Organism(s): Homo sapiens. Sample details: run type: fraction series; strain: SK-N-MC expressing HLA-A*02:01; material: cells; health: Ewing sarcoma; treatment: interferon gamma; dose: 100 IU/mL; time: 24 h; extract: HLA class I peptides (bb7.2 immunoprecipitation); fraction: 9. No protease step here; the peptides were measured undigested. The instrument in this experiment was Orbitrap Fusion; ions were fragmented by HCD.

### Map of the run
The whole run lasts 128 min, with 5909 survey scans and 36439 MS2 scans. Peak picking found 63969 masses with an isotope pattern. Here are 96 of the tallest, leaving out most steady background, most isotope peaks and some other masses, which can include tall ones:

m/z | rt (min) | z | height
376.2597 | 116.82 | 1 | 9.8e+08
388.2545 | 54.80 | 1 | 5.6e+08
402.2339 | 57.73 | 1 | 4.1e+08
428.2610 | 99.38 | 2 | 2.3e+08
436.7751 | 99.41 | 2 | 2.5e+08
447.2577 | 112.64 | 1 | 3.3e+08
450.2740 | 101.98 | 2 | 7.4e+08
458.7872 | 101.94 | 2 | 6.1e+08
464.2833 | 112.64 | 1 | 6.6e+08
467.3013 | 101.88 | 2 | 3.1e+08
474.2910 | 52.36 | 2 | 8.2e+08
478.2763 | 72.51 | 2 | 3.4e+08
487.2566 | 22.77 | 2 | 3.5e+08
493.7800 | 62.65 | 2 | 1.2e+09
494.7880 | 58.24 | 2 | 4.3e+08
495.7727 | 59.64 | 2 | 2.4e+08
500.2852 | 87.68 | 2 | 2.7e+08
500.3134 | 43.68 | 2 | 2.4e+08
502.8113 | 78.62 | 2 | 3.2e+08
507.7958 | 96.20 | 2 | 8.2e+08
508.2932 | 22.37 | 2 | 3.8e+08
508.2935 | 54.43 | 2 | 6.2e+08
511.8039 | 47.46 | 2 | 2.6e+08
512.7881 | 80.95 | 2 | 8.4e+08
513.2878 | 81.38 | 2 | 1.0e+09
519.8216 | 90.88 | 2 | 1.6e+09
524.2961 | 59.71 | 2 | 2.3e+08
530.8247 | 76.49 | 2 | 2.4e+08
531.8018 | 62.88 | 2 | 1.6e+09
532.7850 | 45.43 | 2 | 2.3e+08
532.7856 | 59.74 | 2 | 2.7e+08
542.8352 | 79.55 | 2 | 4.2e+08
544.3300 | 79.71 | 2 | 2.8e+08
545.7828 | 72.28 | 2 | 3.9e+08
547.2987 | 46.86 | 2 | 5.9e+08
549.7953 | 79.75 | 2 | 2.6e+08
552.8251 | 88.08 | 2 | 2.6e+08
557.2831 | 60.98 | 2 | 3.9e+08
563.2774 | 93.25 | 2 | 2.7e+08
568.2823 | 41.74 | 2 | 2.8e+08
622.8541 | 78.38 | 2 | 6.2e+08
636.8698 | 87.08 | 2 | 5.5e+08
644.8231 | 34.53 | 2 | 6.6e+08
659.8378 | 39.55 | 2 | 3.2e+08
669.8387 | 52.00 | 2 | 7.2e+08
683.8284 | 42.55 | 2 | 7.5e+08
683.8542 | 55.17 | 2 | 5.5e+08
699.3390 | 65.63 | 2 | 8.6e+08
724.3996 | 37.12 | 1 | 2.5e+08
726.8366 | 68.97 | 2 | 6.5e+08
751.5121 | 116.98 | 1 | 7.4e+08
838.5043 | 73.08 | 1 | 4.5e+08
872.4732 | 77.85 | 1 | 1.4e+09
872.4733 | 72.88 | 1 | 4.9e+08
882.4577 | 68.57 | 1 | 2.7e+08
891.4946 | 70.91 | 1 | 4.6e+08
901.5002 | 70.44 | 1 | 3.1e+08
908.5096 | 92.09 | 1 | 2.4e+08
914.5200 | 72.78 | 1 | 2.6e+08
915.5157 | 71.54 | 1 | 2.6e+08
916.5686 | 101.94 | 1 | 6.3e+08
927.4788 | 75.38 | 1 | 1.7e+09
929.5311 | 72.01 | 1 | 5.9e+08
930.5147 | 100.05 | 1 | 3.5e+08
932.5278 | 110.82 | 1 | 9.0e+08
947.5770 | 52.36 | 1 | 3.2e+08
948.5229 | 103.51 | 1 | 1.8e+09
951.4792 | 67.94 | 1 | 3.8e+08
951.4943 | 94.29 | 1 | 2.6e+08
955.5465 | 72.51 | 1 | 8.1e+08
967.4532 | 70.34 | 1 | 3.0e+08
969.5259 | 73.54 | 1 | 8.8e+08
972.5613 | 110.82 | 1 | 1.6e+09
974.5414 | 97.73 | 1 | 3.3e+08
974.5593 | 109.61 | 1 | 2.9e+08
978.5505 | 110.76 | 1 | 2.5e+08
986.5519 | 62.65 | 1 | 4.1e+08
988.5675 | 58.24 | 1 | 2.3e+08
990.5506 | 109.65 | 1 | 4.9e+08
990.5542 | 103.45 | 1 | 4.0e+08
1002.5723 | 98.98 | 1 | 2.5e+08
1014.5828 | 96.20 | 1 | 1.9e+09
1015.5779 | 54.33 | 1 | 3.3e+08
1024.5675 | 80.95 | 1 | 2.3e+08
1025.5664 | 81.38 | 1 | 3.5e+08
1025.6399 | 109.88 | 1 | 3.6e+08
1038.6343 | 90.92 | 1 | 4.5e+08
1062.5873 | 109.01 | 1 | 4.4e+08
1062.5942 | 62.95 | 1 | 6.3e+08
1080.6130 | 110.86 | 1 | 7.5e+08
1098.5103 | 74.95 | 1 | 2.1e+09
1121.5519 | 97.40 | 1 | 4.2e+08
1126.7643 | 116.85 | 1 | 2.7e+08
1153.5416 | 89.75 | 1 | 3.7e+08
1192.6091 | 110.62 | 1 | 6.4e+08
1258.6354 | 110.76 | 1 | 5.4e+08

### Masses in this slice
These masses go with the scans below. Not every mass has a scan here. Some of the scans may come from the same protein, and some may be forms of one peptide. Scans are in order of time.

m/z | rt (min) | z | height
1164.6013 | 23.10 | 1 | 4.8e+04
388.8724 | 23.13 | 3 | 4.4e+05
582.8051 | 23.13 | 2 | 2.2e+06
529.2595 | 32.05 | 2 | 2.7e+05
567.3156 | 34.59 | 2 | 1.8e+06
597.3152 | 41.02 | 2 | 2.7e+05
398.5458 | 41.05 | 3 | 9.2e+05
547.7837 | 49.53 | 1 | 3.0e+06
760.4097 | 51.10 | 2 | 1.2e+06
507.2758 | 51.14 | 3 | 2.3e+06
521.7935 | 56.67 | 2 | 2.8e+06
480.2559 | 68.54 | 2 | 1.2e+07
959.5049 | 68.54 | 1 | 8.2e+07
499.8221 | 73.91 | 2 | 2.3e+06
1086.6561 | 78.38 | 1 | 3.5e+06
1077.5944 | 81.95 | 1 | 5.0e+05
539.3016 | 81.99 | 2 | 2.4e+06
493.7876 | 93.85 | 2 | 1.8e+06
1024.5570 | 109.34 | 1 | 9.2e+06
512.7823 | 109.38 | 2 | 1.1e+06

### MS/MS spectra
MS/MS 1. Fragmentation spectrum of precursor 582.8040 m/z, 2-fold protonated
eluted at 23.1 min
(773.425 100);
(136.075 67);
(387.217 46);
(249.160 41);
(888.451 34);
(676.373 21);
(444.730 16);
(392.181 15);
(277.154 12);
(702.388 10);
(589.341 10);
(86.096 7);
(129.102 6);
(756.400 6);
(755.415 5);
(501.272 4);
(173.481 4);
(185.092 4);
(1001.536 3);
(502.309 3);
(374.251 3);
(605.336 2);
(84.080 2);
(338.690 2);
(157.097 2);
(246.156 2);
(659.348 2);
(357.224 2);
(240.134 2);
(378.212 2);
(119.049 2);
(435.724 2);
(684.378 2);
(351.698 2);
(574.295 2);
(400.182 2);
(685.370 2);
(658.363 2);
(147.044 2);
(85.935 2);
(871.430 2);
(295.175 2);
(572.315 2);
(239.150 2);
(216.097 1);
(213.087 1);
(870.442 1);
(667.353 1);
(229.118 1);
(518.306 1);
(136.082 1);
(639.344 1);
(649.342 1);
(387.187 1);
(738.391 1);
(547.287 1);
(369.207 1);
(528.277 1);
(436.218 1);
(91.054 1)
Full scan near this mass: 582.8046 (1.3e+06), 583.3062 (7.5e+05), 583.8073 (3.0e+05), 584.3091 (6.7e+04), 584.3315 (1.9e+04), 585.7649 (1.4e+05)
Sequence: YLDPSSQKRA (firm)
Protein: N-alpha-acetyltransferase 15, NatA auxiliary subunit (NAA15, Q9BXJ9)
Ions assigned: 84.08 [Imm-K-NH3], 86.10 [Imm-L/I], 136.08 [Imm-Y], 157.10 [int PS-CO], 185.09 [int PS], 213.09 [int DP], 216.10 [int SQ], 229.12 [int LD], 246.16 [y2], 249.16 [a2], 277.15 [b2], 295.18 [y5²⁺], 338.69 [y6²⁺], 357.22 [y3-NH3], 374.25 [y3], 378.21 [y7-H2O²⁺], 387.22 [y7²⁺], 392.18 [b3], 400.18 [int PSSQ], 435.72 [y8-H2O²⁺], 436.22 [y8-NH3²⁺], 444.73 [y8²⁺], 501.27 [y9²⁺], 502.31 [y4], 528.28 [int PSSQK], 572.32 [y5-NH3], 574.30 [prec-NH3²⁺], 589.34 [y5], 658.36 [y6-H2O], 659.35 [y6-NH3], 676.37 [y6], 684.38 [int PSSQKR], 755.42 [y7-H2O], 756.40 [y7-NH3], 773.43 [y7], 870.44 [y8-H2O], 871.43 [y8-NH3], 888.45 [y8], 1001.54 [y9]

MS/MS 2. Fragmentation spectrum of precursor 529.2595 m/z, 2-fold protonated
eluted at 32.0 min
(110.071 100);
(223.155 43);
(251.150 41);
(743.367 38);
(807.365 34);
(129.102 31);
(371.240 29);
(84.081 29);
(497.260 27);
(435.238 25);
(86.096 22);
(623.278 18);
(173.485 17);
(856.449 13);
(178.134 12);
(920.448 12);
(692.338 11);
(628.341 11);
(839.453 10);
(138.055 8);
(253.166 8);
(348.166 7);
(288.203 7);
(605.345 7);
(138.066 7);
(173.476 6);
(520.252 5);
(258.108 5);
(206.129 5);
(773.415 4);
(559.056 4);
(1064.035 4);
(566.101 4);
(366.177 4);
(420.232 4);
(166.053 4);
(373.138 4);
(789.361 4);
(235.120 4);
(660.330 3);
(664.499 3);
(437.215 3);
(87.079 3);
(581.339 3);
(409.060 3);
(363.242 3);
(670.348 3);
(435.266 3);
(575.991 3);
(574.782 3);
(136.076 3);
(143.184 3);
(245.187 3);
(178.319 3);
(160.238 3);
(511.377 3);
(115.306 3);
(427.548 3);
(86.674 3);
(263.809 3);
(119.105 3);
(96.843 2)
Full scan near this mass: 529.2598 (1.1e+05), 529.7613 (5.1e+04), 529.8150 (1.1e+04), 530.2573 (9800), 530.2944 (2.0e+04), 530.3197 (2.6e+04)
Sequence: HLDAADLRM(ox) (firm)
Protein: Neurogenic locus notch homolog protein 1 (NOTCH1, P46531)
Ions assigned: 86.10 [Imm-L/I], 110.07 [Imm-H], 166.05 [y1], 223.16 [a2], 251.15 [b2], 258.11 [int DAA], 348.17 [b3-H2O], 366.18 [b3], 371.24 [y3-CH4SO], 373.14 [int DAAD], 435.24 [y3], 437.22 [b4], 497.26 [prec-CH4SO²⁺], 520.25 [prec-H2O²⁺], 623.28 [b6], 628.34 [y6-CH4SO], 692.34 [y6], 743.37 [y7-CH4SO], 789.36 [y7-H2O], 807.37 [y7], 856.45 [y8-CH4SO], 920.45 [y8]

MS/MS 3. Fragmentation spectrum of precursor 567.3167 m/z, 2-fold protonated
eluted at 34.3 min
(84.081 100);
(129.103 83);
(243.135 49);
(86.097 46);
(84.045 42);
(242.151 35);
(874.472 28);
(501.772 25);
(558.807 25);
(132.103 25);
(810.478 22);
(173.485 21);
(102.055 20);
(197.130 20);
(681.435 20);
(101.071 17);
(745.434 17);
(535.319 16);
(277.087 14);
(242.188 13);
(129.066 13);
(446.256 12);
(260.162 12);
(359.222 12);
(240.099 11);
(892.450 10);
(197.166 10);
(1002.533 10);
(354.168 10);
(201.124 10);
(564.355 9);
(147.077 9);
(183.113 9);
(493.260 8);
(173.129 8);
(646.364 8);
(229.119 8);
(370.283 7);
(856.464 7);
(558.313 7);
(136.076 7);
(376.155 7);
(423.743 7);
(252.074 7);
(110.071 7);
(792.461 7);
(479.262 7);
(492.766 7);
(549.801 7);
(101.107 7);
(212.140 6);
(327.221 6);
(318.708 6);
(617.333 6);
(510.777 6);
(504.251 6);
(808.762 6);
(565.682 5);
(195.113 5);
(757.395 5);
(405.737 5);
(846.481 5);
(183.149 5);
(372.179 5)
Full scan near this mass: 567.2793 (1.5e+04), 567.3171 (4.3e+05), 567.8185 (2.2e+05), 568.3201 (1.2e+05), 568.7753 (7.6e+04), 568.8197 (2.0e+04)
Sequence: KLKM(ox)EVEQL (firm)
Protein: Guanine nucleotide-binding protein G(I)/G(S)/G(O) subunit gamma-11 (GNG11, P61952)
Ions assigned: 84.05 [Imm-E-H2O], 84.08 [Imm-K-NH3], 86.10 [Imm-L/I], 101.07 [Imm-Q], 101.11 [a1], 102.06 [Imm-E], 132.10 [y1], 242.15 [y2-H2O], 242.19 [b2], 243.14 [y2-NH3], 260.16 [y2], 370.28 [b3], 372.18 [y3-NH3], 376.16 [int M(ox)EV], 492.77 [b8-H2O²⁺], 493.26 [b8-NH3²⁺], 501.77 [b8²⁺], 504.25 [int KM(ox)EV], 535.32 [prec-CH4SO²⁺], 558.31 [prec-H2O²⁺], 558.81 [prec-NH3²⁺], 646.36 [b5], 681.44 [b6-CH4SO], 745.43 [b6], 810.48 [b7-CH4SO], 846.48 [a7], 856.46 [b7-H2O], 874.47 [b7], 892.45 [y7], 1002.53 [b8]

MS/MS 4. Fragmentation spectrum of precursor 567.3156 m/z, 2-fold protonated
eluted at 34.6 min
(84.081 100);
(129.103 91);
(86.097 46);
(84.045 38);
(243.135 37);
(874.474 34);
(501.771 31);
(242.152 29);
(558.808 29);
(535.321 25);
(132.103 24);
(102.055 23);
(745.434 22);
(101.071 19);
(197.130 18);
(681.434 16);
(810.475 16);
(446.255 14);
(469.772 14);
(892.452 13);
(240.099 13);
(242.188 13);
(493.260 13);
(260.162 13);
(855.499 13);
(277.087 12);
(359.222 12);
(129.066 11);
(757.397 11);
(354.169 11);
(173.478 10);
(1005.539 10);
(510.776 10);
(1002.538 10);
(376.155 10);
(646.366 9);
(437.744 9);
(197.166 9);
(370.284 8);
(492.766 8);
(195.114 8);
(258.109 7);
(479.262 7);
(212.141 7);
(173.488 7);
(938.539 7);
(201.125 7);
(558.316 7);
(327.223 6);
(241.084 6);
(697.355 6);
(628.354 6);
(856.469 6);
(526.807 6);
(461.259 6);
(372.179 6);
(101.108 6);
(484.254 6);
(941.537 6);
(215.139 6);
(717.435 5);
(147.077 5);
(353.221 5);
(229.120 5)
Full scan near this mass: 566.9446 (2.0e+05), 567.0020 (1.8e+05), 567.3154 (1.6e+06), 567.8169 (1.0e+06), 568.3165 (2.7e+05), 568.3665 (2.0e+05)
Same precursor as scan 3 and at about the same time. The peaks in common include scan 3's b5, b6, b7, b8, b8²⁺, y1, y2 and y7.
Sequence: KLKM(ox)EVEQL (firm)
Protein: Guanine nucleotide-binding protein G(I)/G(S)/G(O) subunit gamma-11 (GNG11, P61952)
Ions assigned: 84.05 [Imm-E-H2O], 84.08 [Imm-K-NH3], 86.10 [Imm-L/I], 101.07 [Imm-Q], 101.11 [a1], 102.06 [Imm-E], 132.10 [y1], 242.15 [y2-H2O], 242.19 [b2], 243.14 [y2-NH3], 260.16 [y2], 370.28 [b3], 372.18 [y3-NH3], 376.16 [int M(ox)EV], 437.74 [b7²⁺], 492.77 [b8-H2O²⁺], 493.26 [b8-NH3²⁺], 501.77 [b8²⁺], 535.32 [prec-CH4SO²⁺], 558.32 [prec-H2O²⁺], 558.81 [prec-NH3²⁺], 628.35 [b5-H2O], 646.37 [b5], 681.43 [b6-CH4SO], 717.44 [a6], 745.43 [b6], 810.48 [b7-CH4SO], 856.47 [b7-H2O], 874.47 [b7], 892.45 [y7], 938.54 [b8-CH4SO], 941.54 [y8-CH4SO], 1002.54 [b8], 1005.54 [y8]

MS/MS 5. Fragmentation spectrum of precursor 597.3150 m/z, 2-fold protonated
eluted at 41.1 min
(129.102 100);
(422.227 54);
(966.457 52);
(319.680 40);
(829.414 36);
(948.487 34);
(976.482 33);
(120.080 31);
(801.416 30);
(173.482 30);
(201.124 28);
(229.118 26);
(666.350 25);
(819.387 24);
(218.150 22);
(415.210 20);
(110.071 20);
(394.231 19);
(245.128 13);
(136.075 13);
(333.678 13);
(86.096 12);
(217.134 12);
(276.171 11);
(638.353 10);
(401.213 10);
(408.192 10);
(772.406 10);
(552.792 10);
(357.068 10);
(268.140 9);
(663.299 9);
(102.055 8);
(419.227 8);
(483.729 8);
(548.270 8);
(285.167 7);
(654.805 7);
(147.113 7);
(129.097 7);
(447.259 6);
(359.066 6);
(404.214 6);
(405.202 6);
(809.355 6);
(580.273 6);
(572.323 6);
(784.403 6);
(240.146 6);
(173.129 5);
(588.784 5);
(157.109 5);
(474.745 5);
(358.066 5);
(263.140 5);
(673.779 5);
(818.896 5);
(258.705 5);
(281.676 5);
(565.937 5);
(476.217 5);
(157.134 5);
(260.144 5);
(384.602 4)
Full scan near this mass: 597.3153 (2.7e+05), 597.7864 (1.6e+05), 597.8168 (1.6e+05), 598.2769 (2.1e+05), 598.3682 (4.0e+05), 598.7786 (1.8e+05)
Sequence: RQHPFYFKA (firm)
Protein: N-alpha-acetyltransferase 15, NatA auxiliary subunit (NAA15, Q9BXJ9)
Ions assigned: 110.07 [Imm-H], 120.08 [Imm-F], 136.08 [Imm-Y], 201.12 [y2-NH3], 218.15 [y2], 260.14 [b4²⁺], 268.14 [b2-NH3], 285.17 [b2], 333.68 [b5²⁺], 394.23 [a3], 404.21 [b3-H2O], 405.20 [b3-NH3], 408.19 [int PFY], 415.21 [b6²⁺], 422.23 [b3], 552.79 [b8²⁺], 638.35 [a5], 666.35 [b5], 772.41 [y6], 801.42 [a6], 829.41 [b6], 948.49 [a7], 976.48 [b7]

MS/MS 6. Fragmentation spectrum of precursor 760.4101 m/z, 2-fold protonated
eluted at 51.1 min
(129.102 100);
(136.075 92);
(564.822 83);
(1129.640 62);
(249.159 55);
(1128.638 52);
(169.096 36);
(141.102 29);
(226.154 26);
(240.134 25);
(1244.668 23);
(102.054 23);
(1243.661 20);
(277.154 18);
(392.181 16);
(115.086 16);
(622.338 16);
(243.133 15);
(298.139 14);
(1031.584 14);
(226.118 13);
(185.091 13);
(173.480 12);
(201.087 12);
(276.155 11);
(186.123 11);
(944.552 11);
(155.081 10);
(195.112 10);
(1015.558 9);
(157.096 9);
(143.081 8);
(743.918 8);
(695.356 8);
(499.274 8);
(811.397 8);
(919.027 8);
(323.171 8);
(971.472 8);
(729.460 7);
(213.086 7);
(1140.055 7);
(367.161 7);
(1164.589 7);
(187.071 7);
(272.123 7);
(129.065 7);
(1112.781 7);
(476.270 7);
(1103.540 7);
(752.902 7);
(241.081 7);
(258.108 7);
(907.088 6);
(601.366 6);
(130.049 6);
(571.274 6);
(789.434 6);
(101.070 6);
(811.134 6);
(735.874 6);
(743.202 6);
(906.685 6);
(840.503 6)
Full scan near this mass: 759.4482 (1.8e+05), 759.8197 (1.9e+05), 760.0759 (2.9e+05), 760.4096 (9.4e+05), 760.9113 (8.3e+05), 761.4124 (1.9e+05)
Relative to scan 1, this peptide measures about 355.21 Da heavier. The peaks in common include that scan's b2 and b3. Moved by the same mass: scan 1's y2 to 601.37 (y5 here), y3 to 729.46 (y6 here), y5 to 944.55 (y8 here), y6 to 1031.58 (y9 here), y7 to 1128.64 (y10 here).
Sequence: YLDPSSQKRAIEL (firm)
Protein: N-alpha-acetyltransferase 15, NatA auxiliary subunit (NAA15, Q9BXJ9)
Ions assigned: 101.07 [Imm-Q], 102.05 [Imm-E], 136.08 [Imm-Y], 243.13 [y2-H2O], 249.16 [a2], 272.12 [int PSS], 277.15 [b2], 392.18 [b3], 564.82 [y10²⁺], 601.37 [y5], 622.34 [y11²⁺], 729.46 [y6], 944.55 [y8], 1031.58 [y9], 1128.64 [y10], 1129.64 [y10 M+1], 1243.66 [y11], 1244.67 [y11 M+1]

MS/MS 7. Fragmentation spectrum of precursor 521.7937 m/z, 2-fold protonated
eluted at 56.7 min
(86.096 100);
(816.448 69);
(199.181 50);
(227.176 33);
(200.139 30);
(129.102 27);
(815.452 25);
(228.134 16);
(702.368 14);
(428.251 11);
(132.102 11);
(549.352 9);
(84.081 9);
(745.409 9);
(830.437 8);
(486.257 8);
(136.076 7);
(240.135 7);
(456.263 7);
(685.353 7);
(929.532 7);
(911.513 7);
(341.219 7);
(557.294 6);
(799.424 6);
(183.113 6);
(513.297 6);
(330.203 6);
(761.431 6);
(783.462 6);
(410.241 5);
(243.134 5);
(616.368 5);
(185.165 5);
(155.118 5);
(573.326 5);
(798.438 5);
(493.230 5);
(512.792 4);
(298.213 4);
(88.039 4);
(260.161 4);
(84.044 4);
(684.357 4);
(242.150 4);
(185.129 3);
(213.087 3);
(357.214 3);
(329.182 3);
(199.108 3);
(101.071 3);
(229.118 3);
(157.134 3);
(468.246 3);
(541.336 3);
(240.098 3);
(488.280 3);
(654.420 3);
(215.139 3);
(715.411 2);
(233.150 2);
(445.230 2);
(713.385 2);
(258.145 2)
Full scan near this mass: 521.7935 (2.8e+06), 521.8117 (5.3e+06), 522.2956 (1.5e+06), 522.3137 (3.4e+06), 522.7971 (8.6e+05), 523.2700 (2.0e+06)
Sequence: NLLEKDPTL (firm)
Protein: Lipoyl amidotransferase LIPT1, mitochondrial (LIPT1, Q9Y234)
Ions assigned: 84.04 [Imm-E-H2O], 84.08 [Imm-K-NH3], 86.10 [Imm-L/I], 88.04 [Imm-D], 132.10 [y1], 199.11 [int PT], 200.14 [a2], 213.09 [int DP], 215.14 [y2-H2O], 228.13 [b2], 233.15 [y2], 240.14 [int EK-H2O], 243.13 [int LE], 258.15 [int EK], 330.20 [y3], 341.22 [b3], 445.23 [y4], 456.26 [y8-NH3²⁺], 486.26 [int LEKD], 512.79 [prec-H2O²⁺], 573.33 [y5], 684.36 [y6-H2O], 702.37 [y6], 713.39 [b6], 815.45 [y7], 911.51 [y8-NH3]
Probably co-isolated: LLAEKVEQL (2+), giving 227.18 [b2], 260.16 [y2], 298.21 [b3], 616.37 [y5], 654.42 [b6], 745.41 [y6], 783.46 [b7], 816.45 [y7], 929.53 [y8]

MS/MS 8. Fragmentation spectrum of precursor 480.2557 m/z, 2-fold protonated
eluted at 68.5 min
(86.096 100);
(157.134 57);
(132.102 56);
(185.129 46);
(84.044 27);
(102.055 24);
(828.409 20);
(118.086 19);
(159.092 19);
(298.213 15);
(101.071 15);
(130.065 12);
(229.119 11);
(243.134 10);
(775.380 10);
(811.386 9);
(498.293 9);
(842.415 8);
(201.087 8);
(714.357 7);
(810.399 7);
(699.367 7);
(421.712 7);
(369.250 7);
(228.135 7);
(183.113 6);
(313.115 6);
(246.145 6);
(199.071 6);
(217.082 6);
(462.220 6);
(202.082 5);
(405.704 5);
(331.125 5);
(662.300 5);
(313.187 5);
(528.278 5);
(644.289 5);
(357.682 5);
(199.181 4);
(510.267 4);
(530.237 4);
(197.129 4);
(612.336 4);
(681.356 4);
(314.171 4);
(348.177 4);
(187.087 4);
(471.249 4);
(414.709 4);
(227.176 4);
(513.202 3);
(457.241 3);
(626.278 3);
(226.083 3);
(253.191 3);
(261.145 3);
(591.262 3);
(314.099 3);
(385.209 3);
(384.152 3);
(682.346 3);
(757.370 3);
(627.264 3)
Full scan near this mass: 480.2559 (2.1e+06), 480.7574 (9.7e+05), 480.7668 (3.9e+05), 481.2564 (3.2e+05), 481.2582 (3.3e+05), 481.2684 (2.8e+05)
Sequence: ALLAENSEL (firm)
Protein: Cyclic AMP-dependent transcription factor ATF-6 beta (ATF6B, Q99941)
Ions assigned: 84.04 [Imm-E-H2O], 86.10 [Imm-L/I], 102.06 [Imm-E], 132.10 [y1], 157.13 [a2], 185.13 [b2], 199.07 [int SE-H2O], 199.18 [int LL-CO], 201.09 [int AE], 202.08 [int NS], 217.08 [int SE], 227.18 [int LL], 243.13 [y2-H2O], 261.15 [y2], 298.21 [b3], 313.12 [int ENS-H2O], 314.17 [int LAE], 331.13 [int ENS], 348.18 [y3], 369.25 [b4], 462.22 [y4], 471.25 [prec-H2O²⁺], 498.29 [b5], 591.26 [y5], 612.34 [b6], 644.29 [y6-H2O], 662.30 [y6], 681.36 [b7-H2O], 682.35 [b7-NH3], 699.37 [b7], 757.37 [y7-H2O], 775.38 [y7], 810.40 [b8-H2O], 811.39 [b8-NH3], 828.41 [b8]

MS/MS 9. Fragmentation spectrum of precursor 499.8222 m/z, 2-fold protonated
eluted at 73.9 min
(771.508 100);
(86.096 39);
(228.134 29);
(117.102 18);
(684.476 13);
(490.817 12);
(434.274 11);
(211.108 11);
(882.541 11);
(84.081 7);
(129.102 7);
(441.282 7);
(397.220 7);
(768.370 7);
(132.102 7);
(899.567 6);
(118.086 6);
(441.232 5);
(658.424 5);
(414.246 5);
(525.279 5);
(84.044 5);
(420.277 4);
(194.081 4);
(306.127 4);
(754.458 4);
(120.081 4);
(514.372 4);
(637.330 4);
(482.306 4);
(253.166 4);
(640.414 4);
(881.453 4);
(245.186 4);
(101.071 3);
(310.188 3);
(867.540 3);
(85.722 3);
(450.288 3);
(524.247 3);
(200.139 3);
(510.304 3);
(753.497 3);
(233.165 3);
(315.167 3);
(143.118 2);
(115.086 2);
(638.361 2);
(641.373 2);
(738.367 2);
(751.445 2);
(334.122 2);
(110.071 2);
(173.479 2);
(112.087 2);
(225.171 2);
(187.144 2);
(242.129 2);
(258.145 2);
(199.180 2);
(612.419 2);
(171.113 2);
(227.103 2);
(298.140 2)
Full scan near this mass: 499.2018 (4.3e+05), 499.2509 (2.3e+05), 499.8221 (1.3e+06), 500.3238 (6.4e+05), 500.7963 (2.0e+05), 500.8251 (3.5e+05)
Sequence: VQSGLRILL (firm)
Protein: Protein CIP2A (CIP2A, Q8TCG1)
Ions assigned: 84.04 [Imm-Q-NH3], 86.10 [Imm-L/I], 101.07 [Imm-Q], 112.09 [Imm-R-NH3], 132.10 [y1], 143.12 [int GL-CO], 171.11 [int GL], 200.14 [a2], 211.11 [b2-NH3], 228.13 [b2], 245.19 [y2], 258.15 [int SGL], 298.14 [b3-NH3], 315.17 [b3], 414.25 [int SGLR], 434.27 [b8²⁺], 441.28 [y8-H2O²⁺], 450.29 [y8²⁺], 490.82 [prec-H2O²⁺], 514.37 [y4], 641.37 [b6], 684.48 [y6], 753.50 [y7-H2O], 754.46 [b7], 771.51 [y7], 867.54 [b8], 882.54 [y8-NH3], 899.57 [y8]

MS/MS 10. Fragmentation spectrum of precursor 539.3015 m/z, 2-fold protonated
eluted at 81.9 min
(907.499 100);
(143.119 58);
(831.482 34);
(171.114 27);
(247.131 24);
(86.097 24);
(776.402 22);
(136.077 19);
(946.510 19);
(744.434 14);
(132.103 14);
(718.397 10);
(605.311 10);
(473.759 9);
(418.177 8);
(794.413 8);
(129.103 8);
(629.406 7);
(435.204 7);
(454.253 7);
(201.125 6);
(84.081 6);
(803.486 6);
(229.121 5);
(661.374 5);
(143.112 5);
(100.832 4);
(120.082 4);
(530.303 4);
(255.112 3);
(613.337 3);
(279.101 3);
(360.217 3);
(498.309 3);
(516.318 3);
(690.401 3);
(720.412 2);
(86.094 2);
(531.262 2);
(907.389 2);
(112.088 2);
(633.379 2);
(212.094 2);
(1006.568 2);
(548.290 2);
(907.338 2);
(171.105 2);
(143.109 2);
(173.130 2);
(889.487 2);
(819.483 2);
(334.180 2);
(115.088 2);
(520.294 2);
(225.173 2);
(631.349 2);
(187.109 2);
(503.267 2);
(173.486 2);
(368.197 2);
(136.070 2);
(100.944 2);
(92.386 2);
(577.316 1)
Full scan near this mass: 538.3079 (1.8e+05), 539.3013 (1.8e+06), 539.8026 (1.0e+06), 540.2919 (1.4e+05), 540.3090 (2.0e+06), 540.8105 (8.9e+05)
Sequence: AVYDRILDL (firm)
Protein: Pre-mRNA-splicing factor SYF1 (XAB2, Q9HCS7)
Ions assigned: 86.10 [Imm-L/I], 112.09 [Imm-R-NH3], 132.10 [y1], 136.08 [Imm-Y], 143.12 [a2], 171.11 [b2], 229.12 [y2-H2O], 247.13 [y2], 279.10 [int YD], 334.18 [b3], 360.22 [y3], 435.20 [int YDR], 454.25 [y7²⁺], 473.76 [b8²⁺], 498.31 [int DRIL], 530.30 [prec-H2O²⁺], 548.29 [int YDRI], 577.32 [a5], 605.31 [b5], 629.41 [y5], 690.40 [a6], 718.40 [b6], 744.43 [y6], 803.49 [a7], 831.48 [b7], 889.49 [y7-H2O], 907.50 [y7], 946.51 [b8], 1006.57 [y8]

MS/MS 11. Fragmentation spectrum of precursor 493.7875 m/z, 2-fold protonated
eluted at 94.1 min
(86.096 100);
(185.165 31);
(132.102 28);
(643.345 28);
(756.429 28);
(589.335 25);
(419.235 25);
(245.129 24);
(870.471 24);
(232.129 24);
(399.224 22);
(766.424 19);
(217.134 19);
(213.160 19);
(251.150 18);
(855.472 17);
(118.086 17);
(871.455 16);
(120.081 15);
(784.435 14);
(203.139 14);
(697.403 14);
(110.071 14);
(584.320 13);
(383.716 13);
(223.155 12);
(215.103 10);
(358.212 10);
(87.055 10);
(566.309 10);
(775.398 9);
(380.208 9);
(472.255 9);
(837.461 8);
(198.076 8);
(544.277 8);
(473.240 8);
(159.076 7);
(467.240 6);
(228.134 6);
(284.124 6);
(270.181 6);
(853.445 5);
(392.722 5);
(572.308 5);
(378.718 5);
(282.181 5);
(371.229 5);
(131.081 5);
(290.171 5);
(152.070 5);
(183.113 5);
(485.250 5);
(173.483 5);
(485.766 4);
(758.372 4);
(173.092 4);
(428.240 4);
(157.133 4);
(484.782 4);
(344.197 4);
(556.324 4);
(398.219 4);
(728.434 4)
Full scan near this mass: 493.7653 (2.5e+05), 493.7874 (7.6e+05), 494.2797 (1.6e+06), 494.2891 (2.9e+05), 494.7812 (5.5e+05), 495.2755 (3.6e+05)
Sequence: AVHLYISAL (good)
Protein: Phospholipase A1 member A (PLA1A, Q53H76)
Ions assigned: 86.10 [Imm-L/I], 110.07 [Imm-H], 132.10 [y1], 203.14 [y2], 290.17 [y3], 383.72 [b7-H2O²⁺], 392.72 [b7²⁺], 419.24 [b8-H2O²⁺], 428.24 [b8²⁺], 484.78 [prec-H2O²⁺], 556.32 [a5], 584.32 [b5], 697.40 [b6], 766.42 [b7-H2O], 784.44 [b7], 837.46 [b8-H2O], 855.47 [b8]
Probably co-isolated: VIGEPFLNV (2+), giving 118.09 [y1], 213.16 [b2], 232.13 [y2], 270.18 [b3], 399.22 [b4], 589.34 [y5], 643.35 [b6], 756.43 [b7], 775.40 [y7], 870.47 [b8]

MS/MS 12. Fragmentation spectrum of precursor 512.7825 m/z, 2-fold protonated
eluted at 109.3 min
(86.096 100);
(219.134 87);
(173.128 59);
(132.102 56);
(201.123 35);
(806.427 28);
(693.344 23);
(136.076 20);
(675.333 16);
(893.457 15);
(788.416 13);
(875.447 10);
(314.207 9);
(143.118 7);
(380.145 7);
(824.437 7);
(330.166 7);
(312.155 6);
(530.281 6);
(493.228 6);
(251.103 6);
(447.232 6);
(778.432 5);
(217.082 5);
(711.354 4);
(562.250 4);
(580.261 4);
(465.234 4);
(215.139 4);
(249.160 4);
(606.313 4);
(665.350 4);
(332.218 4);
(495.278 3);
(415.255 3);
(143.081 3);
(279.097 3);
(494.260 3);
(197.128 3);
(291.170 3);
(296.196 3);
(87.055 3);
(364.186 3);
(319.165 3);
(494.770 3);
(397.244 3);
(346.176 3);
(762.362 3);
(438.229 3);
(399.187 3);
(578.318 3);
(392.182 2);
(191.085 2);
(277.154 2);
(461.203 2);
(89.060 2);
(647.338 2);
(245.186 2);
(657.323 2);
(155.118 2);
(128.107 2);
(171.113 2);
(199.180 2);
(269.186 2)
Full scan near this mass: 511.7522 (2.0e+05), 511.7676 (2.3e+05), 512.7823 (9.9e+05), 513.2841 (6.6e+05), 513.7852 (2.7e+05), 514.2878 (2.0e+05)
Sequence: SLLTDYISL (firm)
Protein: Fanconi anemia group A protein (FANCA, O15360)
Ions assigned: 86.10 [Imm-L/I], 132.10 [y1], 136.08 [Imm-Y], 173.13 [a2], 197.13 [int LT-H2O], 201.12 [b2], 215.14 [int LT], 217.08 [int TD], 219.13 [y2], 249.16 [int YI-CO], 251.10 [int DY-CO], 277.15 [int YI], 279.10 [int DY], 296.20 [b3-H2O], 312.16 [int LTD-H2O], 314.21 [b3], 330.17 [int LTD], 332.22 [y3], 346.18 [int YIS-H2O], 364.19 [int YIS], 380.15 [int TDY], 392.18 [int DYI], 397.24 [b4-H2O], 415.26 [b4], 493.23 [int LTDY], 495.28 [y4], 530.28 [b5], 665.35 [a6], 675.33 [b6-H2O], 693.34 [b6], 711.35 [y6], 778.43 [a7], 788.42 [b7-H2O], 806.43 [b7], 824.44 [y7], 875.45 [b8-H2O], 893.46 [b8]

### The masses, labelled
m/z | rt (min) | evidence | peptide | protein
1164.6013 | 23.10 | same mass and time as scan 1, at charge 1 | YLDPSSQKRA | NAA15
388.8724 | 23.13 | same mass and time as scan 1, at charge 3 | YLDPSSQKRA | NAA15
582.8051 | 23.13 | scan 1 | YLDPSSQKRA | NAA15
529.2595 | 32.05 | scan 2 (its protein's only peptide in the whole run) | HLDAADLRM(ox) | NOTCH1 (rests on one peptide)
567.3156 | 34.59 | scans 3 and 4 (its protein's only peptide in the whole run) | KLKM(ox)EVEQL | GNG11 (rests on one peptide)
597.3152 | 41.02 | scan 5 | RQHPFYFKA | NAA15
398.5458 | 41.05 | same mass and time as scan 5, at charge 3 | RQHPFYFKA | NAA15
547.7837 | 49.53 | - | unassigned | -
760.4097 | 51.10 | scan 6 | YLDPSSQKRAIEL | NAA15
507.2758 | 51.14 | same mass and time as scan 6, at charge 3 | YLDPSSQKRAIEL | NAA15
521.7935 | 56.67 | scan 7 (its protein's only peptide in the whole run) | NLLEKDPTL | LIPT1 (rests on one peptide)
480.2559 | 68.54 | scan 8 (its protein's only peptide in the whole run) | ALLAENSEL | ATF6B (rests on one peptide)
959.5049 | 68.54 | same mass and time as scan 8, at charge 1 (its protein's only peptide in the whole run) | ALLAENSEL | ATF6B (rests on one peptide)
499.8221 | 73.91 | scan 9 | VQSGLRILL | CIP2A
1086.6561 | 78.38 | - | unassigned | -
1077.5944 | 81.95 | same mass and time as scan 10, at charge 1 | AVYDRILDL | XAB2
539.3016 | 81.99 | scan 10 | AVYDRILDL | XAB2
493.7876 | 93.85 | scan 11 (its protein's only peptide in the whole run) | AVHLYISAL | PLA1A (rests on one peptide)
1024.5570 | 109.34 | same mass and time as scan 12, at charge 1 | SLLTDYISL | FANCA
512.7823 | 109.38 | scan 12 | SLLTDYISL | FANCA

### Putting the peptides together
- Scans 1, 5 and 6: 3 peptides of N-alpha-acetyltransferase 15, NatA auxiliary subunit (NAA15, Q9BXJ9). These scans cover residues 549-557 and 774-786 of its 866 residues.